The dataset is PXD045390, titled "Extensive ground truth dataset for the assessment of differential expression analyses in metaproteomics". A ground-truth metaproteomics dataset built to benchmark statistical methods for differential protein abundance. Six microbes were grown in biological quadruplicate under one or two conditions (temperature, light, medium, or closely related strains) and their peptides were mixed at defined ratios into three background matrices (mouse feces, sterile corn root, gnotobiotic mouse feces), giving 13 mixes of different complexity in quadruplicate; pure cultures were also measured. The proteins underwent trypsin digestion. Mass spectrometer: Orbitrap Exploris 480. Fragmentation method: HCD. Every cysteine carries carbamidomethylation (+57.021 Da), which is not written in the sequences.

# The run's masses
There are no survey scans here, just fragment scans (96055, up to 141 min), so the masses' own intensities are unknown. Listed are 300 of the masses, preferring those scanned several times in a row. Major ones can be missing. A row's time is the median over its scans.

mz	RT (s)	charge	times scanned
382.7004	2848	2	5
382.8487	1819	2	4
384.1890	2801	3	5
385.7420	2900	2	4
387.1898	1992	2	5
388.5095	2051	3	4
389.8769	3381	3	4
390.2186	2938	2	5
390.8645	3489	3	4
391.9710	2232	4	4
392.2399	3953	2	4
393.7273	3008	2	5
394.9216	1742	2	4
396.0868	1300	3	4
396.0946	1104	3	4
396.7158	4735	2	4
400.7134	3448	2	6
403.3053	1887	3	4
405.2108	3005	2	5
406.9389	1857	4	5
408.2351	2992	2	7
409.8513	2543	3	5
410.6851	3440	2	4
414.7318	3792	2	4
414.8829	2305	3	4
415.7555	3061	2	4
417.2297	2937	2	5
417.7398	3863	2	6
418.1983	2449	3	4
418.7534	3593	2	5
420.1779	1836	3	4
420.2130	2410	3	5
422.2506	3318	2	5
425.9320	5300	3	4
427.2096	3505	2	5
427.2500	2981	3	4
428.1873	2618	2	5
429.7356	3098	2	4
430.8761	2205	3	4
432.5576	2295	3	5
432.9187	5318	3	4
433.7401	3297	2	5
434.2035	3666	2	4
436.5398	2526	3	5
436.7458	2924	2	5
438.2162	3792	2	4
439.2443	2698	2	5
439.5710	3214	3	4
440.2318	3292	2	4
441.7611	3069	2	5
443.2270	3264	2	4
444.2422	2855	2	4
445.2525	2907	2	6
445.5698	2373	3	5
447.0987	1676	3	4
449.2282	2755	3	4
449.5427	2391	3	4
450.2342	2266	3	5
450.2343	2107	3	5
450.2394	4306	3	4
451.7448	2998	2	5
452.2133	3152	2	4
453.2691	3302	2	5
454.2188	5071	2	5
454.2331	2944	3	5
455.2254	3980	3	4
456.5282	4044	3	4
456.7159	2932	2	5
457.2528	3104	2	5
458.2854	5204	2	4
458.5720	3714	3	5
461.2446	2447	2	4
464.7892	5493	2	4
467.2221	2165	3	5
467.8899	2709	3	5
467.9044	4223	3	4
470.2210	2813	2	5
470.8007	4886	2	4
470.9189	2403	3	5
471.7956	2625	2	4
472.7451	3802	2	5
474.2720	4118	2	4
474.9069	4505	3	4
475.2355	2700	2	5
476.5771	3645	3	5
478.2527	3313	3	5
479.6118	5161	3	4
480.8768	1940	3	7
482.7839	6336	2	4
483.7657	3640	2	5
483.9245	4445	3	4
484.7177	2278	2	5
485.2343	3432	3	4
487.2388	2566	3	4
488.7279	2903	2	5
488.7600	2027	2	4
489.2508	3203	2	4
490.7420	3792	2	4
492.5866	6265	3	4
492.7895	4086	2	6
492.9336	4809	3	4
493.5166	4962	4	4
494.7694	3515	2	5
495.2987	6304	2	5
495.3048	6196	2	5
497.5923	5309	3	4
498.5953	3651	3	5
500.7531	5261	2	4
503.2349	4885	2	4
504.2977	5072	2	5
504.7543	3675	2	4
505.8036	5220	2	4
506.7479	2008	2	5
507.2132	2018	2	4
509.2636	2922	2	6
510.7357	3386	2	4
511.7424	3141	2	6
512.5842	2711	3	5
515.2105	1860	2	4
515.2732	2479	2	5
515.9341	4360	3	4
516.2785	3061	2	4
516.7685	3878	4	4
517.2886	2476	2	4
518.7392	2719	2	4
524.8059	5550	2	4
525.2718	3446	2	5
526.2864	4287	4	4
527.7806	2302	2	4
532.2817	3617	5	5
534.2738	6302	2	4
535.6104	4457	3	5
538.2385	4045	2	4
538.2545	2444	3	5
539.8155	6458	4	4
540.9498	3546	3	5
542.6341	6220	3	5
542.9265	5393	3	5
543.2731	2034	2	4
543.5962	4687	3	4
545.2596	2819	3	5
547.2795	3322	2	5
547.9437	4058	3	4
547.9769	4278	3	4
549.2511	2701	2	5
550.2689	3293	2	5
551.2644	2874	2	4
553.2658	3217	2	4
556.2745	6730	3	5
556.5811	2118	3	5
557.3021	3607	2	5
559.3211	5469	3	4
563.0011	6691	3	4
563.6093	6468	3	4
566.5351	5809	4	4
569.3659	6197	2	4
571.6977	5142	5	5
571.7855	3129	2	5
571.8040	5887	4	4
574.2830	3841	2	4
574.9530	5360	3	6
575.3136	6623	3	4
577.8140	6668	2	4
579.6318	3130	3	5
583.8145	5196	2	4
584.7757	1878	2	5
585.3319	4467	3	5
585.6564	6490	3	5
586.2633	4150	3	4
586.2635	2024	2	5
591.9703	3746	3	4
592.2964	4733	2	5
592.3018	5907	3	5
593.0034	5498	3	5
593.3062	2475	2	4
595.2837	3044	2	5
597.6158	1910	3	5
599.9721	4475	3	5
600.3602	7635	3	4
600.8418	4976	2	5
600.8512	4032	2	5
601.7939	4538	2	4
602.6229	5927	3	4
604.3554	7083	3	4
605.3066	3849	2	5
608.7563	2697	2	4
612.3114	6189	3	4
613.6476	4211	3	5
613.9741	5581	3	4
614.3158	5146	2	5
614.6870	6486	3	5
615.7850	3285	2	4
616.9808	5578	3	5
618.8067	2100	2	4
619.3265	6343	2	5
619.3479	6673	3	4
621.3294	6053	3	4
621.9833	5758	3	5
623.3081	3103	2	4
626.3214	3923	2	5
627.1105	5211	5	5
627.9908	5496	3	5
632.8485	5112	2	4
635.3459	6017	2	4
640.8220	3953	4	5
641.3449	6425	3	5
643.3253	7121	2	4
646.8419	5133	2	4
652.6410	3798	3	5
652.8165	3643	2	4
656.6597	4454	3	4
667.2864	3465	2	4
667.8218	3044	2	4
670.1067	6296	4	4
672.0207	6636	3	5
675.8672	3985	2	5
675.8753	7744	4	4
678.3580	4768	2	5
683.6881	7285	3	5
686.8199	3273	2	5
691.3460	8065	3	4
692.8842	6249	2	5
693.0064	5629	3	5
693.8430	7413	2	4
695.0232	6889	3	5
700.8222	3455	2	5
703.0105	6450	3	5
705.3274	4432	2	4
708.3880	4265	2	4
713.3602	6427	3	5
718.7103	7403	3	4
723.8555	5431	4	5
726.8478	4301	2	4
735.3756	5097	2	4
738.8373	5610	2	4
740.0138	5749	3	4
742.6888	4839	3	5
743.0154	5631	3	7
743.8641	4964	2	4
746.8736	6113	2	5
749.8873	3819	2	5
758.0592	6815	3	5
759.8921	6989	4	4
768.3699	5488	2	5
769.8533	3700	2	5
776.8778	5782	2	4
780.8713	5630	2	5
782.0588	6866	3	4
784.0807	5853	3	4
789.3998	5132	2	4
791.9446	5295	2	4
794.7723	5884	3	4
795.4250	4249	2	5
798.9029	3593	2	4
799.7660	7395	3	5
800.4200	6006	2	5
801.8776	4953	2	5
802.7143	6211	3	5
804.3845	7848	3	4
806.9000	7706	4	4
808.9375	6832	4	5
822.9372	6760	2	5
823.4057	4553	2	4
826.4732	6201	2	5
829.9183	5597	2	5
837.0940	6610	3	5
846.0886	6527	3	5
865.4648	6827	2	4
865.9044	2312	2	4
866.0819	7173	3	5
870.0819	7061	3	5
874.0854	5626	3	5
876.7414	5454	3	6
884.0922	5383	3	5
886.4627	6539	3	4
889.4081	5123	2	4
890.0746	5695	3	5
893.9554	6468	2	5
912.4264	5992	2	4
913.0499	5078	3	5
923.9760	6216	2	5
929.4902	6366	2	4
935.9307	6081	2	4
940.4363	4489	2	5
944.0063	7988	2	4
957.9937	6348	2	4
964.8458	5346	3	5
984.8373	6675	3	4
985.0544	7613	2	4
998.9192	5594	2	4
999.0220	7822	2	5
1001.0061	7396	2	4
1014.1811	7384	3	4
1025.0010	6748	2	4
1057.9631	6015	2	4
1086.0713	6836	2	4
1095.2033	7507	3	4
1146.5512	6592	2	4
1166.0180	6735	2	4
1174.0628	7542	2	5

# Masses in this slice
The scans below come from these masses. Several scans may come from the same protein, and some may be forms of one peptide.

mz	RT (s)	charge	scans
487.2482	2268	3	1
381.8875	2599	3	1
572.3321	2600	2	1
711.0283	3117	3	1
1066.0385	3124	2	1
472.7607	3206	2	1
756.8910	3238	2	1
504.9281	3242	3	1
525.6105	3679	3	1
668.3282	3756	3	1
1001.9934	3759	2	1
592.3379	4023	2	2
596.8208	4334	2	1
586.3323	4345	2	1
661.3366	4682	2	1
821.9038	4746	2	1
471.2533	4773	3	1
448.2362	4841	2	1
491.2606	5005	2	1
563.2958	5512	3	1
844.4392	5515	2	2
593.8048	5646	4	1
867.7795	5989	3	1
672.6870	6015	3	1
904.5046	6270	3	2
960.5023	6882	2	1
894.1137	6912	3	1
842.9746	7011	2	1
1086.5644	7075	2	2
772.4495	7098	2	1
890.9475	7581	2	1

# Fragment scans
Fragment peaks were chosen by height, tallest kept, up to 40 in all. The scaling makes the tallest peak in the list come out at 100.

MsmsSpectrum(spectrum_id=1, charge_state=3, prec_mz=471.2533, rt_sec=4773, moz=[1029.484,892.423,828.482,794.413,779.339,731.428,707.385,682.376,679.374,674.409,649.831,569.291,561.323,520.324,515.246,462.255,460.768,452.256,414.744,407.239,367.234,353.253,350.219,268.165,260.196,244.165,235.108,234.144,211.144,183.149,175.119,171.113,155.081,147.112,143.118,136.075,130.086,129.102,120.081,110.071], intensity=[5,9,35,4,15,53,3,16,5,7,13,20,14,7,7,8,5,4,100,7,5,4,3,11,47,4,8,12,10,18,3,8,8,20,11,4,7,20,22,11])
What each peak is:
m/z 110.071: immonium H
m/z 129.102: y(1)-H2O+
m/z 130.086: y(1)-NH3+
m/z 143.118: a(2)+
m/z 147.112: y(1)+
m/z 171.113: b(2)+
m/z 234.144: y(2)+
m/z 350.219: internal-LVH
m/z 407.239: internal-GLVH
m/z 515.246: y(9)++
m/z 520.324: b(5)+
m/z 649.831: y(12)++
m/z 779.339: y(7)+
m/z 892.423: y(8)+
m/z 1029.484: y(9)+
First choice: LGLVHISIDDDSK
Estimated confidence: 99%
From: Efflux protein (RL3724, Q1MCW7, Rhizobium johnstonii)
Likely also present: LPGLVSDLK, 2+, precursor 471.29. Ions: b(2)+ 211.144, y(2)+ 260.196, b(3)+ 268.165, y(4)+ 462.255, y(5)+ 561.323, y(6)+ 674.409, b(7)+ 682.376, y(7)+ 731.428, y(8)+ 828.482

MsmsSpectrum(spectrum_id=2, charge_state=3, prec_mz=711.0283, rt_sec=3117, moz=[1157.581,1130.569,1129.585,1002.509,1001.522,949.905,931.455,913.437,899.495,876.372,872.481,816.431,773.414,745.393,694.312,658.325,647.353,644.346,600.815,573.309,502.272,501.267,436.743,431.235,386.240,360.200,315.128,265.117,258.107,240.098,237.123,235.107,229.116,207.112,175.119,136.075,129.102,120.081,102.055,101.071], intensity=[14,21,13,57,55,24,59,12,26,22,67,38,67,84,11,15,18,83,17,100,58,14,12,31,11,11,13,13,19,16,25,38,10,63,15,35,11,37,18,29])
What each peak is:
m/z 101.071: immonium Q
m/z 102.055: immonium E
m/z 175.119: y(1)+
m/z 229.116: internal-VE
m/z 240.098: internal-EQ-H2O
m/z 258.107: internal-EQ
m/z 315.128: internal-QAD
m/z 360.200: y(3)+
m/z 386.240: b(4)+
m/z 431.235: y(4)+
m/z 436.743: b(9)++
m/z 501.267: b(10)++
m/z 502.272: y(5)+
m/z 573.309: y(6)+
m/z 600.815: b(12)++
m/z 644.346: y(7)+
m/z 658.325: b(13)++
m/z 745.393: y(8)+
m/z 773.414: b(8)+
m/z 816.431: y(9)+
m/z 872.481: b(9)+
m/z 913.437: y(10)-H2O+
m/z 931.455: y(10)+
m/z 1001.522: b(10)+
m/z 1129.585: b(11)+
First choice: KGTVSTAQVEQADATAAAANAR
Estimated confidence: 99%
From: Efflux protein (RL3724, Q1MCW7, Rhizobium johnstonii)

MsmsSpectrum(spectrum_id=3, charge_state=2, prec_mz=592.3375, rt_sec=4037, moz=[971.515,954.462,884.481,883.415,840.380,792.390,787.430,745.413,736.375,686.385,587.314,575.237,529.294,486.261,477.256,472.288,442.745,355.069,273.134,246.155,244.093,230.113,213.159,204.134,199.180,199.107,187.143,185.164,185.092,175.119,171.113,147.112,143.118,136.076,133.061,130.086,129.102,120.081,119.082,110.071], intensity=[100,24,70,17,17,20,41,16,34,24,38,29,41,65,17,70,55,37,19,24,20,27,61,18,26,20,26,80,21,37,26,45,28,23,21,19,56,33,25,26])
What each peak is:
m/z 171.113: internal-PT-CO
m/z 175.119: y(1)+
m/z 185.092: internal-SP
m/z 185.164: a(2)+
m/z 199.107: internal-PT
m/z 213.159: b(2)+
m/z 442.745: y(8)++
m/z 472.288: y(4)+
m/z 477.256: y(9)-H2O++
m/z 486.261: y(9)++
m/z 587.314: y(5)+
m/z 686.385: y(6)+
m/z 787.430: y(7)+
m/z 884.481: y(8)+
m/z 971.515: y(9)+
First choice: LVSPTVDPVTR
Estimated confidence: 99%
From: Efflux protein (RL3724, Q1MCW7, Rhizobium johnstonii)

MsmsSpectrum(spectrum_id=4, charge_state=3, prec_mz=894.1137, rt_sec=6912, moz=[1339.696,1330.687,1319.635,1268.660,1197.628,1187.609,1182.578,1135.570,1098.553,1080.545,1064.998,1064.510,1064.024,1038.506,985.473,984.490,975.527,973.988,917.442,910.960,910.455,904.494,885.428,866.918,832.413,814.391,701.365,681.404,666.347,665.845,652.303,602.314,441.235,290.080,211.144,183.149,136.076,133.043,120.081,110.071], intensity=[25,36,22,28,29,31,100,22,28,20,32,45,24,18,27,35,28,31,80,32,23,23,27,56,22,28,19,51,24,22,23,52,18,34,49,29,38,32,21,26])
What each peak is:
m/z 110.071: immonium H
m/z 120.081: immonium F
m/z 133.043: immonium C(cam)
m/z 441.235: b(4)+
m/z 665.845: y(12)++
m/z 666.347: y(12)++ 13C
m/z 681.404: y(6)+
m/z 701.365: y(13)++
m/z 832.413: y(15)++
m/z 910.455: y(17)++
m/z 910.960: y(17)++ 13C
m/z 1330.687: y(12)+
First choice: ETPLICFGVFDAPQADTHPLAQPR
Estimated confidence: 90%
From: Para-aminobenzoate synthase (pabB, Q1MBX4, Rhizobium johnstonii)

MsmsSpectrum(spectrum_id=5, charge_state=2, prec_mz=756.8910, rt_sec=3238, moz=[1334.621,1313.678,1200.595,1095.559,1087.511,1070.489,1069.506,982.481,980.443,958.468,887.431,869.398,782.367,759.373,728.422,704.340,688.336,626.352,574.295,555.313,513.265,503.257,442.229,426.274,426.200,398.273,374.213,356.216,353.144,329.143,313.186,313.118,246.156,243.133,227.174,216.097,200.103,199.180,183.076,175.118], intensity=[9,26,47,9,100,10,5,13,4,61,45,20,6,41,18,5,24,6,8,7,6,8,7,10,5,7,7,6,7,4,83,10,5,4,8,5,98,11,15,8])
What each peak is:
m/z 175.118: y(1)+
m/z 183.076: b(2)-NH3+
m/z 199.180: internal-LI-CO
m/z 200.103: b(2)+
m/z 227.174: internal-LI
m/z 243.133: internal-IE
m/z 246.156: y(2)+
m/z 313.186: b(3)+
m/z 329.143: internal-EAQ
m/z 356.216: internal-LIE
m/z 374.213: y(3)+
m/z 398.273: a(4)+
m/z 426.274: b(4)+
m/z 442.229: internal-IEAQ
m/z 503.257: y(4)+
m/z 555.313: b(5)+
m/z 574.295: y(5)+
m/z 626.352: b(6)+
m/z 688.336: y(6)+
m/z 759.373: y(7)+
m/z 887.431: y(8)+
m/z 958.468: y(9)+
m/z 1069.506: y(10)-H2O+
m/z 1070.489: y(10)-NH3+
m/z 1087.511: y(10)+
m/z 1200.595: y(11)+
m/z 1313.678: y(12)+
First choice: AQLIEAQANAEQAR
Estimated confidence: 99%
From: Efflux protein (RL3724, Q1MCW7, Rhizobium johnstonii)

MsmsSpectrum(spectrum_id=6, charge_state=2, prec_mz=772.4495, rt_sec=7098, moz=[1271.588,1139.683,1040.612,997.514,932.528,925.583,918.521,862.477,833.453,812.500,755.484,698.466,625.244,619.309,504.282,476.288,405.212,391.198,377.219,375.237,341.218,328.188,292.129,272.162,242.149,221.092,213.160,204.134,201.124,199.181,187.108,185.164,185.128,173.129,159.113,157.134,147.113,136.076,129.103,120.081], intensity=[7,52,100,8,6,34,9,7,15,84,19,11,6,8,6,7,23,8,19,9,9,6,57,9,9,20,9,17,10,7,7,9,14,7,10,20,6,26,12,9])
What each peak is:
m/z 136.076: immonium Y
m/z 157.134: internal-AL-CO
m/z 173.129: internal-LS-CO
m/z 185.128: internal-AL
m/z 185.164: internal-LV-CO
m/z 201.124: internal-LS
m/z 213.160: internal-LV
m/z 221.092: b(2)+
m/z 242.149: internal-GAL
m/z 292.129: b(3)+
m/z 328.188: internal-LVD
m/z 341.218: internal-GALV
m/z 375.237: y(3)+
m/z 377.219: a(4)+
m/z 405.212: b(4)+
m/z 476.288: a(5)+
m/z 504.282: b(5)+
m/z 619.309: b(6)+
m/z 698.466: y(6)+
m/z 755.484: y(7)+
m/z 812.500: y(8)+
m/z 925.583: y(9)+
m/z 1040.612: y(10)+
m/z 1139.683: y(11)+
First choice: YGALVDLGGPIILSR
Estimated confidence: 50%
Runners-up: YGALVDLGGPLILSR, 50%
I/L variants: identical fragment masses.
From: Para-aminobenzoate synthase (pabB, Q1MBX4, Rhizobium johnstonii)

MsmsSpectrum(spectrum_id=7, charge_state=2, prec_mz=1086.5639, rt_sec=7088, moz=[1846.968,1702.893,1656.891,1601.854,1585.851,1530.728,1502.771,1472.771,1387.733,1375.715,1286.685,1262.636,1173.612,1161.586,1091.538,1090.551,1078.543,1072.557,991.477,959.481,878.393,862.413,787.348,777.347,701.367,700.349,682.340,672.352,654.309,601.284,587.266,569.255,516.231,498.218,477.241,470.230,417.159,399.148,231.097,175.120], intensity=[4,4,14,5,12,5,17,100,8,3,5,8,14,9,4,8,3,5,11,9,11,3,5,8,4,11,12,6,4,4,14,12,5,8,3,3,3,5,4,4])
What each peak is:
m/z 175.120: y(1)+
m/z 231.097: b(2)+
m/z 399.148: b(4)-H2O+
m/z 417.159: b(4)+
m/z 477.241: y(5)+
m/z 498.218: b(5)-H2O+
m/z 516.231: b(5)+
m/z 569.255: b(6)-H2O+
m/z 587.266: b(6)+
m/z 672.352: a(7)+
m/z 682.340: b(7)-H2O+
m/z 700.349: b(7)+
m/z 777.347: y(8)+
m/z 878.393: y(9)+
m/z 991.477: y(10)+
m/z 1090.551: y(11)+
m/z 1161.586: y(12)+
m/z 1262.636: y(13)+
m/z 1375.715: y(14)+
m/z 1472.771: y(15)+
m/z 1585.851: y(16)+
m/z 1656.891: y(17)+
First choice: ETEGVALPLTAVLTGNEGSSAR
Estimated confidence: 99%
From: Efflux protein (RL3724, Q1MCW7, Rhizobium johnstonii)

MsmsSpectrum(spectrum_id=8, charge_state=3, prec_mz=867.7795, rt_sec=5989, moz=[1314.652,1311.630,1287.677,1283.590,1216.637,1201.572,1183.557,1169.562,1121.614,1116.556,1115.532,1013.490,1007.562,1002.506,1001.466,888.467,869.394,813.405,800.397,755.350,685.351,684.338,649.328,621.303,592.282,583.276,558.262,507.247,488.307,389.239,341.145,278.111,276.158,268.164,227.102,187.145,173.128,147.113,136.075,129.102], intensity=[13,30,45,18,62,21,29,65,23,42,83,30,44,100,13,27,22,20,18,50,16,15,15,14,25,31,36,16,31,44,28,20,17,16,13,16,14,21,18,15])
What each peak is:
m/z 129.102: y(1)-H2O+
m/z 147.113: y(1)+
m/z 276.158: y(2)+
m/z 389.239: y(3)+
m/z 488.307: y(4)+
m/z 507.247: b(10)++
m/z 592.282: b(12)-H2O++
m/z 684.338: b(14)-H2O++
m/z 685.351: b(7)+
m/z 813.405: b(8)+
m/z 888.467: y(8)+
m/z 1002.506: y(9)+
m/z 1013.490: b(10)+
m/z 1183.557: b(12)-H2O+
m/z 1201.572: b(12)+
m/z 1216.637: y(11)+
m/z 1287.677: y(12)+
m/z 1314.652: b(13)+
First choice: ADVGDKVQAESTLATLNDDAVVLEK
Estimated confidence: 99%
From: Efflux protein (RL3724, Q1MCW7, Rhizobium johnstonii)

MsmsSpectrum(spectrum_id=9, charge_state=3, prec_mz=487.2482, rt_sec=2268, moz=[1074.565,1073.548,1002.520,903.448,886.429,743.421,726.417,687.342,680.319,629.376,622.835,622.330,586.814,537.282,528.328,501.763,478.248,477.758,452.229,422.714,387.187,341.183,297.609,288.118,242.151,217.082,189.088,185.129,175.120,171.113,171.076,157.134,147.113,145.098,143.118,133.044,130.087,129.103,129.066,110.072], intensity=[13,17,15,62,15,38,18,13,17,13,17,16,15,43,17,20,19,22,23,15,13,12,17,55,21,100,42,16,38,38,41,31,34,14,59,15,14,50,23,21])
What each peak is:
m/z 129.103: y(1)-H2O+
m/z 130.087: y(1)-NH3+
m/z 133.044: immonium C(cam)
m/z 143.118: internal-AV-CO
m/z 147.113: y(1)+
m/z 171.113: internal-AV
m/z 189.088: a(2)+
m/z 217.082: b(2)+
m/z 242.151: internal-AVA
m/z 288.118: b(3)+
m/z 387.187: b(4)+
m/z 452.229: y(8)++
m/z 501.763: y(9)++
m/z 528.328: y(5)+
m/z 537.282: y(10)++
m/z 586.814: y(11)++
m/z 622.330: y(12)++
m/z 622.835: y(12)++ 13C
m/z 629.376: y(6)+
m/z 743.421: y(7)+
m/z 886.429: y(8)-NH3+
m/z 903.448: y(8)+
m/z 1002.520: y(9)+
m/z 1073.548: y(10)+
First choice: TDAVAVCNTGRPAK
Estimated confidence: 99%
From: Urease operon 23 kDa accessory protein (Orf6) (ureY, Q1MCV8, Rhizobium johnstonii)

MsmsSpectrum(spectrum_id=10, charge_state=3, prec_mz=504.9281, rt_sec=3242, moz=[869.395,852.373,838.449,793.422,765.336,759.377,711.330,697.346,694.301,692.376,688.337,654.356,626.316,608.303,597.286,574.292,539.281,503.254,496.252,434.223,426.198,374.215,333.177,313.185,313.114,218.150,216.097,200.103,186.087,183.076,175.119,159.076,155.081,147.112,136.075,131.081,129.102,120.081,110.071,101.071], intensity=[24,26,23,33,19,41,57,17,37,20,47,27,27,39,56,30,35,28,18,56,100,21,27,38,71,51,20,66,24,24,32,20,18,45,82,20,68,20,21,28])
The same neutral mass as scan 5, at another charge and at about the same time. Recurring here: that scan's b(2)+, b(3)+, y(1)+, y(3)+, y(4)+, y(5)+, y(6)+ and y(7)+.
What each peak is:
m/z 101.071: immonium Q
m/z 175.119: y(1)+
m/z 183.076: b(2)-NH3+
m/z 200.103: b(2)+
m/z 313.185: b(3)+
m/z 374.215: y(3)+
m/z 503.254: y(4)+
m/z 574.292: y(5)+
m/z 688.337: y(6)+
m/z 759.377: y(7)+
First choice: AQLIEAQANAEQAR
Estimated confidence: 99%
From: Efflux protein (RL3724, Q1MCW7, Rhizobium johnstonii)

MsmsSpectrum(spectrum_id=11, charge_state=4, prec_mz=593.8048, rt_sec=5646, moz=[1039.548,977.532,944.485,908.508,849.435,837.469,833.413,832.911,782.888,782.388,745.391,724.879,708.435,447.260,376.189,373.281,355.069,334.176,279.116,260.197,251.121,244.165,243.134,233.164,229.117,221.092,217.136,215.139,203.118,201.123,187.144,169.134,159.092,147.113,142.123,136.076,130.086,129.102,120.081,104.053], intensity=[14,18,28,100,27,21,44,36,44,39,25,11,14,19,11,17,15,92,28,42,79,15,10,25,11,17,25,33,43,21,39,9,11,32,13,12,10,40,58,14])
What each peak is: -
First choice: none found

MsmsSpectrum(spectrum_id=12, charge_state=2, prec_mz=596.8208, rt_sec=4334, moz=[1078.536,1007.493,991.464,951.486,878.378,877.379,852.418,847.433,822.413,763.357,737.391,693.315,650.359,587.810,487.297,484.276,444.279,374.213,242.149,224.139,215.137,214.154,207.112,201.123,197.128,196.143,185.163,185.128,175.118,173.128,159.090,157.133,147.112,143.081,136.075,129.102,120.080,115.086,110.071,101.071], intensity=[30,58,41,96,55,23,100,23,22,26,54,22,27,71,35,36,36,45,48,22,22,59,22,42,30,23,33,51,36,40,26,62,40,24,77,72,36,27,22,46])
What each peak is:
m/z 101.071: a(1)+
m/z 115.086: internal-AA-CO
m/z 136.075: immonium Y
m/z 143.081: internal-AA
m/z 175.118: y(1)+
m/z 214.154: a(2)+
m/z 224.139: b(2)-H2O+
m/z 242.149: b(2)+
m/z 374.213: y(4)+
m/z 487.297: y(5)+
m/z 587.810: prec-H2O++
m/z 650.359: y(6)+
m/z 737.391: y(7)+
m/z 852.418: y(8)+
m/z 951.486: y(9)+
First choice: QLVDSYIAAGR
Estimated confidence: 99%
From: Urease operon 23 kDa accessory protein (Orf6) (ureY, Q1MCV8, Rhizobium johnstonii)
Likely also present: IAGGACAFPSIK, 2+, precursor 596.31. Ions: y(1)+ 147.112, b(2)+ 185.128, y(4)+ 444.279, y(7)+ 822.413, y(10)+ 1007.493, y(11)+ 1078.536

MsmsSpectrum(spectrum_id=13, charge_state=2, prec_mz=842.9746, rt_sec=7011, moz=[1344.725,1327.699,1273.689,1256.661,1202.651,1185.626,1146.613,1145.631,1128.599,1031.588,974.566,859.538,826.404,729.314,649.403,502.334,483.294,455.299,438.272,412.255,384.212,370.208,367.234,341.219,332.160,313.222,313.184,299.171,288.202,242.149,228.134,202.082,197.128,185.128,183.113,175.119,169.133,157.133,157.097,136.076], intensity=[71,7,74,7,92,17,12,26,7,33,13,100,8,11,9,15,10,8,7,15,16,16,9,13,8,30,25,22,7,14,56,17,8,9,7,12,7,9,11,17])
What each peak is:
m/z 157.097: b(2)+
m/z 157.133: internal-AI-CO
m/z 175.119: y(1)+
m/z 185.128: internal-AI
m/z 228.134: b(3)+
m/z 242.149: internal-GAI
m/z 288.202: y(2)+
m/z 313.222: a(4)+
m/z 341.219: b(4)+
m/z 412.255: b(5)+
m/z 455.299: a(6)+
m/z 483.294: b(6)+
m/z 502.334: y(4)+
m/z 649.403: y(5)+
m/z 826.404: b(10)+
m/z 859.538: y(7)+
m/z 974.566: y(8)+
m/z 1031.588: y(9)+
m/z 1128.599: y(10)-NH3+
m/z 1145.631: y(10)+
m/z 1185.626: y(11)-NH3+
m/z 1202.651: y(11)+
m/z 1256.661: y(12)-NH3+
m/z 1273.689: y(12)+
m/z 1327.699: y(13)-NH3+
m/z 1344.725: y(13)+
First choice: VGAIAAGNGDPLFTIIR
Estimated confidence: 50%
Runners-up: VGAIAAGNGDPLFTLIR, 50%
I/L variants: identical fragment masses.
From: Efflux protein (RL3724, Q1MCW7, Rhizobium johnstonii)

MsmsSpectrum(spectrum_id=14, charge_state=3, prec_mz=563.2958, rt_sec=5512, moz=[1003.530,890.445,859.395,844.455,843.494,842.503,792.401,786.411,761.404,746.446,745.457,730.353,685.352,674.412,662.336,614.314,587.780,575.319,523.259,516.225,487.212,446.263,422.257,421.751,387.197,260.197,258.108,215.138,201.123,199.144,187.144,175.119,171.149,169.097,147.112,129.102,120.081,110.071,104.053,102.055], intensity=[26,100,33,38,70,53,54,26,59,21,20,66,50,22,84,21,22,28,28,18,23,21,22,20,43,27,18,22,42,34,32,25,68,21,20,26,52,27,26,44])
What each peak is:
m/z 102.055: immonium E
m/z 129.102: y(1)-H2O+
m/z 147.112: y(1)+
m/z 171.149: a(2)+
m/z 199.144: b(2)+
m/z 260.197: y(2)+
m/z 446.263: y(4)+
m/z 614.314: b(6)+
m/z 662.336: y(6)+
m/z 685.352: b(7)+
m/z 761.404: y(7)+
m/z 890.445: y(8)+
m/z 1003.530: y(9)+
First choice: VVSAEQAIEVSEADLK
Estimated confidence: 99%
From: Efflux protein (RL3724, Q1MCW7, Rhizobium johnstonii)

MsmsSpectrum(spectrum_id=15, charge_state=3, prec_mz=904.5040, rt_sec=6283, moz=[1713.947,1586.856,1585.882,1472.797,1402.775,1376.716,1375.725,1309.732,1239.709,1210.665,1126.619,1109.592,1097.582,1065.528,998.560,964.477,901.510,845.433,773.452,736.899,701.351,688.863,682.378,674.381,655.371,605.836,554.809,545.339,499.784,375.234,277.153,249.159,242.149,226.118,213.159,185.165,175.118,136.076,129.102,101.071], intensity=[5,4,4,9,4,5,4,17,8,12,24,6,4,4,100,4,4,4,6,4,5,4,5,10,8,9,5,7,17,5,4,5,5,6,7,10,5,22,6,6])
What each peak is:
m/z 101.071: immonium Q
m/z 136.076: immonium Y
m/z 175.118: y(1)+
m/z 185.165: a(2)+
m/z 213.159: b(2)+
m/z 226.118: internal-QP
m/z 242.149: internal-IQ
m/z 249.159: internal-YI-CO
m/z 277.153: internal-YI
m/z 375.234: y(3)+
m/z 499.784: y(9)++
m/z 545.339: y(5)+
m/z 554.809: y(10)-H2O++
m/z 605.836: b(12)++
m/z 655.371: b(13)++
m/z 674.381: y(6)+
m/z 736.899: b(14)++
m/z 773.452: y(7)+
m/z 901.510: y(8)+
m/z 998.560: y(9)+
m/z 1109.592: y(10)-NH3+
m/z 1126.619: y(10)+
m/z 1210.665: b(12)+
m/z 1239.709: y(11)+
m/z 1309.732: b(13)+
m/z 1402.775: y(12)+
m/z 1472.797: b(14)+
m/z 1585.882: b(15)+
m/z 1713.947: b(16)+
First choice: VIGTGTVKPVEEVYIQPQVEGLSIR
Estimated confidence: 99%
From: Efflux protein (RL3724, Q1MCW7, Rhizobium johnstonii)

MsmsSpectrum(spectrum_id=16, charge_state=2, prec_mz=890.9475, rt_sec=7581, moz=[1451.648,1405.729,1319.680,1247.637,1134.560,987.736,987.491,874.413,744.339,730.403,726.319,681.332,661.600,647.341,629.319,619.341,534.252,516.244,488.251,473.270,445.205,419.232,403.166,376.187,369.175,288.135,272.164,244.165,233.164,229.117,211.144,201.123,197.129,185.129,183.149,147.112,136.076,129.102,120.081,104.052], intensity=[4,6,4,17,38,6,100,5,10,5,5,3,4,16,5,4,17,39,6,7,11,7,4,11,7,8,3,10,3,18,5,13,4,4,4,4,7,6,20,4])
What each peak is:
m/z 120.081: immonium F
m/z 129.102: y(1)-H2O+
m/z 147.112: y(1)+
m/z 185.129: internal-AL
m/z 201.123: a(2)+
m/z 229.117: b(2)+
m/z 244.165: y(2)+
m/z 376.187: b(3)+
m/z 445.205: b(4)-H2O+
m/z 473.270: y(5)+
m/z 516.244: b(5)-H2O+
m/z 534.252: b(5)+
m/z 619.341: a(6)+
m/z 629.319: b(6)-H2O+
m/z 647.341: b(6)+
m/z 730.403: y(8)+
m/z 987.491: y(10)+
m/z 1134.560: y(11)+
m/z 1247.637: y(12)+
m/z 1405.729: y(14)+
First choice: DIFSALFPCGSITGAPK
Estimated confidence: 99%
From: Para-aminobenzoate synthase (pabB, Q1MBX4, Rhizobium johnstonii)

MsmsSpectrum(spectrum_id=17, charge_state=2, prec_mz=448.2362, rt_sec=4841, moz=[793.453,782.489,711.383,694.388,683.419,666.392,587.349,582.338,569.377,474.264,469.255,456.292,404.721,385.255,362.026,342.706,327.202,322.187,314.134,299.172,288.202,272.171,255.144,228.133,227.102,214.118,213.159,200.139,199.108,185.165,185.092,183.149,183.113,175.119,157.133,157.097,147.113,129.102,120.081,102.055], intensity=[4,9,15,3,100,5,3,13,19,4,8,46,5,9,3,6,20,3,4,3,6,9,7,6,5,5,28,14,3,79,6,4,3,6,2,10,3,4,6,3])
What each peak is:
m/z 102.055: immonium E
m/z 120.081: immonium F
m/z 157.097: a(2)+
m/z 175.119: y(1)+
m/z 185.092: b(2)+
m/z 314.134: b(3)+
m/z 322.187: y(2)+
m/z 404.721: y(6)++
m/z 469.255: y(3)+
m/z 582.338: y(4)+
m/z 711.383: y(5)+
First choice: SPELFFR
Estimated confidence: 99%
From: Para-aminobenzoate synthase (pabB, Q1MBX4, Rhizobium johnstonii)
Likely also present: LVNIALPR, 2+, precursor 448.29. Ions: b(2)+ 213.159, y(2)+ 272.171, b(3)+ 327.202, y(3)+ 385.255, y(4)+ 456.292, y(5)+ 569.377, y(6)+ 683.419, y(7)+ 782.489

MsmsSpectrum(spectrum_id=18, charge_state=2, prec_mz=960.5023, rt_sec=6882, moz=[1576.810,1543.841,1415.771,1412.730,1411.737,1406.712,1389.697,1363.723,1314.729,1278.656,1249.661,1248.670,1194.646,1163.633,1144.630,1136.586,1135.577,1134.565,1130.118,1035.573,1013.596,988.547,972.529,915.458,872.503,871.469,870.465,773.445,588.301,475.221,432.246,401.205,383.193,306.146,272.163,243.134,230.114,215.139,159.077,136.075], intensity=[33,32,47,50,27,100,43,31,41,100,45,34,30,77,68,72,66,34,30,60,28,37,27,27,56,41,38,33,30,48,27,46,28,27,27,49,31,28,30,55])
What each peak is:
m/z 136.075: immonium Y
m/z 159.077: internal-TG
m/z 215.139: a(2)+
m/z 243.134: b(2)+
m/z 272.163: internal-TGI
m/z 383.193: b(4)-H2O+
m/z 401.205: b(4)+
m/z 432.246: y(4)+
m/z 773.445: y(7)+
m/z 872.503: y(8)+
m/z 1035.573: y(9)+
m/z 1163.633: y(11)+
m/z 1278.656: y(12)+
m/z 1389.697: y(13)-NH3+
m/z 1406.712: y(13)+
m/z 1576.810: y(15)+
First choice: IETGIQDGAYVEVIDGLK
Estimated confidence: 99%
From: Efflux protein (RL3724, Q1MCW7, Rhizobium johnstonii)

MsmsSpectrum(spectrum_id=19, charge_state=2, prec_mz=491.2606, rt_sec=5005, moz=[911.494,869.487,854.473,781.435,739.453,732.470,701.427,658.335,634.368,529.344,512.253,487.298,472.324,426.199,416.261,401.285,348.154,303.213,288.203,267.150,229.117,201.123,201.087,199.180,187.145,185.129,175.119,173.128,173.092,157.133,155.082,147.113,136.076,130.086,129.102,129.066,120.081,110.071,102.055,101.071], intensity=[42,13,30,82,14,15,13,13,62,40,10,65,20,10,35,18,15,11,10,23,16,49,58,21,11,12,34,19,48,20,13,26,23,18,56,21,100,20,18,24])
What each peak is:
m/z 101.071: internal-AG-CO
m/z 102.055: immonium E
m/z 120.081: immonium F
m/z 129.066: internal-AG
m/z 157.133: internal-LA-CO
m/z 173.092: a(2)+
m/z 175.119: y(1)+
m/z 185.129: internal-LA
m/z 201.087: b(2)+
m/z 348.154: b(3)+
m/z 416.261: y(4)+
m/z 487.298: y(5)+
m/z 634.368: y(6)+
m/z 781.435: y(7)+
First choice: AEFFAGLAR
Estimated confidence: 99%
From: Para-aminobenzoate synthase (pabB, Q1MBX4, Rhizobium johnstonii)

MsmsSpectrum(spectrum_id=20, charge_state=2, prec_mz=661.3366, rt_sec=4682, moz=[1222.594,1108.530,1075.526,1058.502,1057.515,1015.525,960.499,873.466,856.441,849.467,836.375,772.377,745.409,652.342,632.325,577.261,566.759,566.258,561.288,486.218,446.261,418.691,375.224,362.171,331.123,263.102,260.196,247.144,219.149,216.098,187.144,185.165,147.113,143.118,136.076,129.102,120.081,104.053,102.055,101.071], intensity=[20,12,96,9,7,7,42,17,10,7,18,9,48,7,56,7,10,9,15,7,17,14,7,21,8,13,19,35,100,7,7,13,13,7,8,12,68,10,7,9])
What each peak is:
m/z 101.071: immonium Q
m/z 120.081: immonium F
m/z 129.102: y(1)-H2O+
m/z 147.113: y(1)+
m/z 216.098: internal-SQ
m/z 219.149: a(2)+
m/z 247.144: b(2)+
m/z 260.196: y(2)+
m/z 263.102: internal-FD
m/z 331.123: internal-DSQ
m/z 362.171: b(3)+
m/z 375.224: y(3)+
m/z 446.261: y(4)+
m/z 561.288: y(5)+
m/z 577.261: b(5)+
m/z 632.325: y(6)+
m/z 745.409: y(7)+
m/z 856.441: y(8)-NH3+
m/z 873.466: y(8)+
m/z 960.499: y(9)+
m/z 1057.515: y(10)-H2O+
m/z 1058.502: y(10)-NH3+
m/z 1075.526: y(10)+
m/z 1222.594: y(11)+
First choice: VFDSQIADADLK
Estimated confidence: 99%
From: Efflux protein (RL3724, Q1MCW7, Rhizobium johnstonii)

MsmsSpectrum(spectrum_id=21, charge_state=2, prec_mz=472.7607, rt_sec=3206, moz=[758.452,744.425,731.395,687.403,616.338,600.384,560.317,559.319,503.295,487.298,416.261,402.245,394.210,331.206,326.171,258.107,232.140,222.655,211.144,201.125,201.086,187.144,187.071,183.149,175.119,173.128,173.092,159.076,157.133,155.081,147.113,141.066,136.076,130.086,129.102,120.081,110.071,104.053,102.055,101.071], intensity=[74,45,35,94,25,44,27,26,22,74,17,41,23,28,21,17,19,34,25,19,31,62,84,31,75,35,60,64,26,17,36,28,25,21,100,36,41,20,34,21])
What each peak is:
m/z 101.071: immonium Q
m/z 102.055: immonium E
m/z 159.076: a(2)+
m/z 175.119: y(1)+
m/z 187.071: b(2)+
m/z 258.107: b(3)+
m/z 416.261: y(3)+
m/z 487.298: y(4)+
m/z 600.384: y(5)+
m/z 758.452: y(7)+
First choice: GEASLAQLR
Estimated confidence: 99%
From: Efflux protein (RL3724, Q1MCW7, Rhizobium johnstonii)

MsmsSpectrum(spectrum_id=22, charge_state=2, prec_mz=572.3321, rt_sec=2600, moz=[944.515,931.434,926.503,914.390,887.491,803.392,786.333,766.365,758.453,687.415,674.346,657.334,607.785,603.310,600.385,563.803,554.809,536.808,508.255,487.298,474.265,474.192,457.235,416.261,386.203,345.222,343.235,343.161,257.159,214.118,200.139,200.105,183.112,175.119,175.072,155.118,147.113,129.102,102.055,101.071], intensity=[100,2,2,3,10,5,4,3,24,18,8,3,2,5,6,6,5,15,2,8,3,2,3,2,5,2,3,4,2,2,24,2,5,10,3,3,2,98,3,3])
Against scan 21, this peptide measures about 199.14 Da heavier. The peaks in common include scan 21's y(1)+, y(3)+, y(4)+, y(5)+ and y(7)+. Shifted by that mass: that scan's b(2)+ to 386.203 (b(4)+ here).
What each peak is:
m/z 101.071: immonium Q
m/z 102.055: immonium E
m/z 175.119: y(1)+
m/z 183.112: b(2)-NH3+
m/z 200.105: internal-AQ
m/z 200.139: b(2)+
m/z 257.159: b(3)+
m/z 386.203: b(4)+
m/z 416.261: y(3)+
m/z 457.235: b(5)+
m/z 487.298: y(4)+
m/z 536.808: y(10)++
m/z 600.385: y(5)+
m/z 687.415: y(6)+
m/z 758.453: y(7)+
m/z 887.491: y(8)+
m/z 926.503: y(9)-H2O+
m/z 944.515: y(9)+
First choice: AKGEASLAQLR
Estimated confidence: 90%
From: Efflux protein (RL3724, Q1MCW7, Rhizobium johnstonii)
Likely also present: DSDRPSQQEAEEAVR, 3+, precursor 572.93. Ions: y(3)+ 345.222, b(4)+ 474.192, y(4)+ 474.265, y(5)+ 603.310, y(6)+ 674.346, b(7)+ 786.333, y(7)+ 803.392, b(8)+ 914.390

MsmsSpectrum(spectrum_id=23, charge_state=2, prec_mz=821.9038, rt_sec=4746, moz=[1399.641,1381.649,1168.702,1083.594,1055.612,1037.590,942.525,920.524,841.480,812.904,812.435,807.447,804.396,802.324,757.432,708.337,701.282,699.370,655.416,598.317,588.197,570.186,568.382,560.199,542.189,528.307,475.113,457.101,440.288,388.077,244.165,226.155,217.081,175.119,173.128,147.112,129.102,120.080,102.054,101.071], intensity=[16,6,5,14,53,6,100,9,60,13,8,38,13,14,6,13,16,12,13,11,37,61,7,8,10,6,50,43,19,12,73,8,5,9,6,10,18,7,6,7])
What each peak is: -
First choice: unassigned

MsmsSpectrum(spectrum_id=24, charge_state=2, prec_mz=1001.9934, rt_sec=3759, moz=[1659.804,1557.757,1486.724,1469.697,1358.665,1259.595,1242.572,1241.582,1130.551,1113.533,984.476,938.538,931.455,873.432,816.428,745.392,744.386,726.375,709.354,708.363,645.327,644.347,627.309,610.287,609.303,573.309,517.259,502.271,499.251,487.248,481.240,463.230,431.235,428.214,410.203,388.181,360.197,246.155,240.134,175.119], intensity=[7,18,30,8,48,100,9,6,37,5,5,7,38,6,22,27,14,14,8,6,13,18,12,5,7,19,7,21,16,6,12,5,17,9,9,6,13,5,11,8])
Compared with scan 2, this peptide measures about 128.09 Da lighter. Recurring here: that scan's y(3)+, y(4)+, y(5)+, y(6)+, y(7)+, y(8)+, y(9)+ and y(10)+. Shifted by that mass: scan 2's b(9)+ to 744.386 (b(8)+ here), b(10)+ to 873.432 (b(9)+ here).
What each peak is:
m/z 175.119: y(1)+
m/z 240.134: b(3)-H2O+
m/z 246.155: y(2)+
m/z 360.197: y(3)+
m/z 388.181: internal-STAQ
m/z 428.214: b(5)-H2O+
m/z 431.235: y(4)+
m/z 499.251: b(6)-H2O+
m/z 502.271: y(5)+
m/z 517.259: b(6)+
m/z 573.309: y(6)+
m/z 627.309: b(7)-H2O+
m/z 644.347: y(7)+
m/z 726.375: b(8)-H2O+
m/z 744.386: b(8)+
m/z 745.392: y(8)+
m/z 816.428: y(9)+
m/z 873.432: b(9)+
m/z 931.455: y(10)+
m/z 1113.533: y(12)-NH3+
m/z 1130.551: y(12)+
m/z 1242.572: y(13)-NH3+
m/z 1259.595: y(13)+
m/z 1358.665: y(14)+
m/z 1469.697: y(15)-NH3+
m/z 1486.724: y(15)+
m/z 1557.757: y(16)+
First choice: GTVSTAQVEQADATAAAANAR
Estimated confidence: 99%
From: Efflux protein (RL3724, Q1MCW7, Rhizobium johnstonii)

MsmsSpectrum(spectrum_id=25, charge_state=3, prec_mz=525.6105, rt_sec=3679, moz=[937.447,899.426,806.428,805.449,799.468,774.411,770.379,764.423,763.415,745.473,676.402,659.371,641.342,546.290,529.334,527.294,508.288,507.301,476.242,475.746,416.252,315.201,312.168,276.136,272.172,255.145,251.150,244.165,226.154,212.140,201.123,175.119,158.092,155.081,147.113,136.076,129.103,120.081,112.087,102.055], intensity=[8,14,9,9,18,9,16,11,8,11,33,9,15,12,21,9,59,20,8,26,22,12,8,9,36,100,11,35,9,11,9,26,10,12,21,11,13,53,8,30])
What each peak is:
m/z 102.055: immonium E
m/z 112.087: immonium R-NH3
m/z 120.081: immonium F
m/z 129.103: y(1)-H2O+
m/z 147.113: y(1)+
m/z 226.154: y(2)-H2O+
m/z 244.165: y(2)+
m/z 255.145: b(4)-H2O++
m/z 312.168: b(5)-H2O++
m/z 315.201: y(3)+
m/z 416.252: y(4)+
m/z 527.294: b(4)+
m/z 529.334: y(5)+
m/z 641.342: b(5)+
m/z 659.371: y(6)-NH3+
m/z 676.402: y(6)+
m/z 770.379: b(6)+
m/z 805.449: y(7)+
m/z 899.426: b(7)+
First choice: QRLENEEFLTAPK
Estimated confidence: 50%
Runners-up: QRIENEEFLTAPK, 50%
I/L variants: identical fragment masses.
From: Para-aminobenzoate synthase (pabB, Q1MBX4, Rhizobium johnstonii)

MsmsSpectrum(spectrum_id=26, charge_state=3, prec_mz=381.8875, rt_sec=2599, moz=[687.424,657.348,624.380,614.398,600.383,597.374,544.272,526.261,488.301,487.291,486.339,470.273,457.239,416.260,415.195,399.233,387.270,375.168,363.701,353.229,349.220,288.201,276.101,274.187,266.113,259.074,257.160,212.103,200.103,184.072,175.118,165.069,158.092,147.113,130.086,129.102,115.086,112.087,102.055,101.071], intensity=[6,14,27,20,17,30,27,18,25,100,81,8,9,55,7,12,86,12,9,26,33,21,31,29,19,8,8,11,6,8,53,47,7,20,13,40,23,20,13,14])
Same neutral mass as scan 22, in a different charge state and at about the same time. The peaks in common include that scan's b(3)+, b(5)+, y(1)+, y(3)+, y(4)+ and y(5)+.
What each peak is:
m/z 101.071: immonium Q
m/z 102.055: immonium E
m/z 112.087: immonium R-NH3
m/z 158.092: y(1)-NH3+
m/z 175.118: y(1)+
m/z 257.160: b(3)+
m/z 288.201: y(2)+
m/z 399.233: y(3)-NH3+
m/z 416.260: y(3)+
m/z 457.239: b(5)+
m/z 470.273: y(4)-NH3+
m/z 487.291: y(4)+
m/z 526.261: b(6)-H2O+
m/z 544.272: b(6)+
m/z 600.383: y(5)+
m/z 657.348: b(7)+
First choice: AKGEASLAQLR
Estimated confidence: 98%
From: Efflux protein (RL3724, Q1MCW7, Rhizobium johnstonii)

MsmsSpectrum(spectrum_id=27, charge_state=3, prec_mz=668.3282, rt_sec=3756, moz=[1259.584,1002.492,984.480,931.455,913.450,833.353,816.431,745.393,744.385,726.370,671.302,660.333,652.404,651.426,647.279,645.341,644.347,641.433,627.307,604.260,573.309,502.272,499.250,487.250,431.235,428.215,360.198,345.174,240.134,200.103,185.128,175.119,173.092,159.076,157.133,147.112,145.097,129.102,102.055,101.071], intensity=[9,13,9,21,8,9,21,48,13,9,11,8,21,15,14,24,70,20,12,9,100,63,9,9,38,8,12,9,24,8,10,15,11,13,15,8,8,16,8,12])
Same neutral mass as scan 24, at another charge and at about the same time. Shared peaks include that scan's y(4)+, y(5)+, y(6)+, y(7)+, y(8)+, y(9)+, y(10)+ and y(13)+.
What each peak is:
m/z 101.071: immonium Q
m/z 102.055: immonium E
m/z 145.097: internal-TA-CO
m/z 159.076: b(2)+
m/z 173.092: internal-TA
m/z 175.119: y(1)+
m/z 200.103: internal-AQ
m/z 240.134: b(3)-H2O+
m/z 345.174: b(4)+
m/z 360.198: y(3)+
m/z 428.215: b(5)-H2O+
m/z 431.235: y(4)+
m/z 499.250: b(6)-H2O+
m/z 502.272: y(5)+
m/z 573.309: y(6)+
m/z 627.307: b(7)-H2O+
m/z 644.347: y(7)+
m/z 726.370: b(8)-H2O+
m/z 744.385: b(8)+
m/z 745.393: y(8)+
m/z 816.431: y(9)+
m/z 913.450: y(10)-H2O+
m/z 931.455: y(10)+
m/z 1002.492: y(11)+
m/z 1259.584: y(13)+
First choice: GTVSTAQVEQADATAAAANAR
Estimated confidence: 99%
From: Efflux protein (RL3724, Q1MCW7, Rhizobium johnstonii)

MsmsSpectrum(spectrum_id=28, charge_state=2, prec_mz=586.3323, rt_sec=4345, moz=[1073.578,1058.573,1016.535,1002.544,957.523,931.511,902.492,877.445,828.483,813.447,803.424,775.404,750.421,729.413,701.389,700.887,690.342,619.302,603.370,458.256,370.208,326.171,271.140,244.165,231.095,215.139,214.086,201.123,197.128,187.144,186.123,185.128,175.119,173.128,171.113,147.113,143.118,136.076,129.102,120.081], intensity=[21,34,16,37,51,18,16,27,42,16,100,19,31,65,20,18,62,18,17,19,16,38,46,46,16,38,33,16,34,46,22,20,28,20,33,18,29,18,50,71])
What each peak is:
m/z 129.102: y(1)-H2O+
m/z 147.113: y(1)+
m/z 187.144: a(2)+
m/z 197.128: b(2)-H2O+
m/z 215.139: b(2)+
m/z 244.165: y(2)+
m/z 326.171: b(3)-H2O+
m/z 458.256: y(4)+
m/z 729.413: y(7)+
m/z 828.483: y(8)+
m/z 957.523: y(9)+
m/z 1058.573: y(10)+
First choice: ITEVGTLDVPK
Estimated confidence: 99%
From: Para-aminobenzoate synthase (pabB, Q1MBX4, Rhizobium johnstonii)
Likely also present: GVNVLADSEIR, 2+, precursor 586.82. Ions: y(1)+ 175.119, b(3)+ 271.140, b(4)+ 370.208, y(5)+ 619.302, y(6)+ 690.342, y(7)+ 803.424, y(8)+ 902.492, y(9)+ 1016.535

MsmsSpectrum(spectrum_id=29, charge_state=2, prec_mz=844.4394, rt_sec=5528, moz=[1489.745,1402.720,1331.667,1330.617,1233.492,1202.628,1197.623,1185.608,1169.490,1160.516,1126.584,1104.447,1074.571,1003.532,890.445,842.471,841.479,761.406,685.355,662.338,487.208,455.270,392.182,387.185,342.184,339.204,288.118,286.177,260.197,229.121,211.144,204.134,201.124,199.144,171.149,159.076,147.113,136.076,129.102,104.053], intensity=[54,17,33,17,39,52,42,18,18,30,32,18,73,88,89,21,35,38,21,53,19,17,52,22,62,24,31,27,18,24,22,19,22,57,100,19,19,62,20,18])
Same neutral mass as scan 14, at another charge and at about the same time. Shared peaks include that scan's b(2)+, b(7)+, y(1)+, y(2)+, y(6)+, y(7)+, y(8)+ and y(9)+.
What each peak is:
m/z 129.102: y(1)-H2O+
m/z 147.113: y(1)+
m/z 159.076: internal-SA
m/z 171.149: a(2)+
m/z 199.144: b(2)+
m/z 260.197: y(2)+
m/z 286.177: b(3)+
m/z 288.118: internal-SAE
m/z 339.204: b(4)-H2O+
m/z 387.185: internal-VSAE
m/z 662.338: y(6)+
m/z 685.355: b(7)+
m/z 761.406: y(7)+
m/z 890.445: y(8)+
m/z 1003.532: y(9)+
m/z 1074.571: y(10)+
m/z 1185.608: y(11)-NH3+
m/z 1202.628: y(11)+
m/z 1331.667: y(12)+
m/z 1402.720: y(13)+
m/z 1489.745: y(14)+
First choice: VVSAEQAIEVSEADLK
Estimated confidence: 99%
From: Efflux protein (RL3724, Q1MCW7, Rhizobium johnstonii)
Likely also present: DLYVAGNNPALGEVAGK, 2+, precursor 844.44. Ions: y(2)+ 204.134, b(2)+ 229.121, b(3)+ 392.182, y(9)+ 841.479, y(12)+ 1126.584, y(13)+ 1197.623

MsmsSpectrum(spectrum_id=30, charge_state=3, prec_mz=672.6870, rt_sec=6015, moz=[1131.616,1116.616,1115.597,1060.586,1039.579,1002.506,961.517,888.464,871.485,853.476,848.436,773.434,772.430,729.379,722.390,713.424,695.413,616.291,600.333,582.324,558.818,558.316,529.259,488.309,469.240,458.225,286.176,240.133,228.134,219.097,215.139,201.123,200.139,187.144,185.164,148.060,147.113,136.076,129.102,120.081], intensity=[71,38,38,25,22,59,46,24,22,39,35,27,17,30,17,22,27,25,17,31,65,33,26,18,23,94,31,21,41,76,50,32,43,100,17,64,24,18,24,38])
Against scan 8, this peptide measures about 585.28 Da lighter. Recurring here: scan 8's y(1)+, y(4)+, y(8)+ and y(9)+. Moved by the same mass: that scan's b(8)+ to 228.134 (b(2)+ here), b(12)+ to 616.291 (b(6)+ here), b(13)+ to 729.379 (b(7)+ here).
What each peak is:
m/z 129.102: y(1)-H2O+
m/z 147.113: y(1)+
m/z 200.139: a(2)+
m/z 228.134: b(2)+
m/z 488.309: y(4)+
m/z 616.291: b(6)+
m/z 729.379: b(7)+
m/z 773.434: y(7)+
m/z 888.464: y(8)+
m/z 1002.506: y(9)+
m/z 1115.597: y(10)+
First choice: VQAESTLATLNDDAVVLEK
Estimated confidence: 99%
From: Efflux protein (RL3724, Q1MCW7, Rhizobium johnstonii)
Likely also present: TIAVLDLATETAK, 2+, precursor 673.38. Ions: b(2)+ 215.139, b(3)+ 286.176, y(8)+ 848.436, y(9)+ 961.517, y(10)+ 1060.586, y(11)+ 1131.616

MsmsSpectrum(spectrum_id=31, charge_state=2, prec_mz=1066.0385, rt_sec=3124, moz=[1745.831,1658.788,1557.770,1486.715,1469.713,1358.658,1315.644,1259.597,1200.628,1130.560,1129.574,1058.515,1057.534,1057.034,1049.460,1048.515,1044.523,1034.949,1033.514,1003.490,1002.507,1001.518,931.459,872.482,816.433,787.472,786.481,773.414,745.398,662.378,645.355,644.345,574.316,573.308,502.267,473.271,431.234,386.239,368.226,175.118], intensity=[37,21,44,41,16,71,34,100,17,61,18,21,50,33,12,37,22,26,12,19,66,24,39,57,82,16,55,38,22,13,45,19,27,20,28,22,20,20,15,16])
The same neutral mass as scan 2, at another charge and at about the same time. The peaks in common include that scan's y(1)+, y(4)+, y(5)+, y(6)+, y(7)+, y(8)+, y(9)+ and y(10)+.
What each peak is:
m/z 175.118: y(1)+
m/z 368.226: b(4)-H2O+
m/z 386.239: b(4)+
m/z 431.234: y(4)+
m/z 473.271: b(5)+
m/z 502.267: y(5)+
m/z 573.308: y(6)+
m/z 574.316: b(6)+
m/z 644.345: y(7)+
m/z 645.355: b(7)+
m/z 745.398: y(8)+
m/z 773.414: b(8)+
m/z 816.433: y(9)+
m/z 872.482: b(9)+
m/z 931.459: y(10)+
m/z 1001.518: b(10)+
m/z 1002.507: y(11)+
m/z 1057.034: prec-H2O++
m/z 1057.534: prec-NH3++
m/z 1129.574: b(11)+
m/z 1130.560: y(12)+
m/z 1200.628: b(12)+
m/z 1259.597: y(13)+
m/z 1315.644: b(13)+
m/z 1358.658: y(14)+
m/z 1469.713: b(15)-H2O+
m/z 1486.715: y(15)+
m/z 1557.770: y(16)+
m/z 1658.788: y(17)+
m/z 1745.831: y(18)+
First choice: KGTVSTAQVEQADATAAAANAR
Estimated confidence: 99%
From: Efflux protein (RL3724, Q1MCW7, Rhizobium johnstonii)

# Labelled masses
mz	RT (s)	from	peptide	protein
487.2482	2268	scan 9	TDAVAVCNTGRPAK	ureY
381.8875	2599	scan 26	AKGEASLAQLR	Efflux protein (Q1MCW7)
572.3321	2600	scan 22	AKGEASLAQLR	Efflux protein (Q1MCW7)
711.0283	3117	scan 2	KGTVSTAQVEQADATAAAANAR	Efflux protein (Q1MCW7)
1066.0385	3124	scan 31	KGTVSTAQVEQADATAAAANAR	Efflux protein (Q1MCW7)
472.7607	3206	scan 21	GEASLAQLR	Efflux protein (Q1MCW7)
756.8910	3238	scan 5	AQLIEAQANAEQAR	Efflux protein (Q1MCW7)
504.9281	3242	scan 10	AQLIEAQANAEQAR	Efflux protein (Q1MCW7)
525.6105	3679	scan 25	QRLENEEFLTAPK (I or L uncertain)	pabB
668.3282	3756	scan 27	GTVSTAQVEQADATAAAANAR	Efflux protein (Q1MCW7)
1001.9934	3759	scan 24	GTVSTAQVEQADATAAAANAR	Efflux protein (Q1MCW7)
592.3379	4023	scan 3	LVSPTVDPVTR	Efflux protein (Q1MCW7)
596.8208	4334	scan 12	QLVDSYIAAGR	ureY
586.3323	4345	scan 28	ITEVGTLDVPK	pabB
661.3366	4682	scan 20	VFDSQIADADLK	Efflux protein (Q1MCW7)
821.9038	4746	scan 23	unknown	-
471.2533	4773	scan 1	LGLVHISIDDDSK	Efflux protein (Q1MCW7)
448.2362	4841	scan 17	SPELFFR	pabB
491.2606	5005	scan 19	AEFFAGLAR	pabB
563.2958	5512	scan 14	VVSAEQAIEVSEADLK	Efflux protein (Q1MCW7)
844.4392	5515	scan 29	VVSAEQAIEVSEADLK	Efflux protein (Q1MCW7)
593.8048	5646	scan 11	unknown	-
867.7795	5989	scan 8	ADVGDKVQAESTLATLNDDAVVLEK	Efflux protein (Q1MCW7)
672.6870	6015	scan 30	VQAESTLATLNDDAVVLEK	Efflux protein (Q1MCW7)
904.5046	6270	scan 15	VIGTGTVKPVEEVYIQPQVEGLSIR	Efflux protein (Q1MCW7)
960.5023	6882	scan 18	IETGIQDGAYVEVIDGLK	Efflux protein (Q1MCW7)
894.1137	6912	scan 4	ETPLICFGVFDAPQADTHPLAQPR	pabB
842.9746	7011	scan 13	VGAIAAGNGDPLFTIIR (I or L uncertain)	Efflux protein (Q1MCW7)
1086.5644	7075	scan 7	ETEGVALPLTAVLTGNEGSSAR	Efflux protein (Q1MCW7)
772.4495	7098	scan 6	YGALVDLGGPIILSR (I or L uncertain)	pabB
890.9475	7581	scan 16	DIFSALFPCGSITGAPK	pabB

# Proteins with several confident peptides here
- Scans 1, 2, 3, 5, 7, 8, 10, 13, 14, 15, 18, 20, 21, 22, 24, 26, 27, 29, 30 and 31: 15 peptides of Efflux protein (RL3724, Q1MCW7, Rhizobium johnstonii). These scans cover residues 55-79, 83-107, 115-139, 151-200, 221-237, 278-301, 316-337 and 349-366 of its 396 residues.
- Scans 4, 6, 16, 17, 19, 25 and 28: 7 peptides of Para-aminobenzoate synthase (pabB, Q1MBX4, Rhizobium johnstonii). These scans cover residues 50-58, 94-130, 186-207, 263-273 and 302-318 of its 402 residues.
- Scans 9 and 12: 2 peptides of Urease operon 23 kDa accessory protein (Orf6) (ureY, Q1MCV8, Rhizobium johnstonii). These scans cover residues 38-51 and 181-191 of its 207 residues.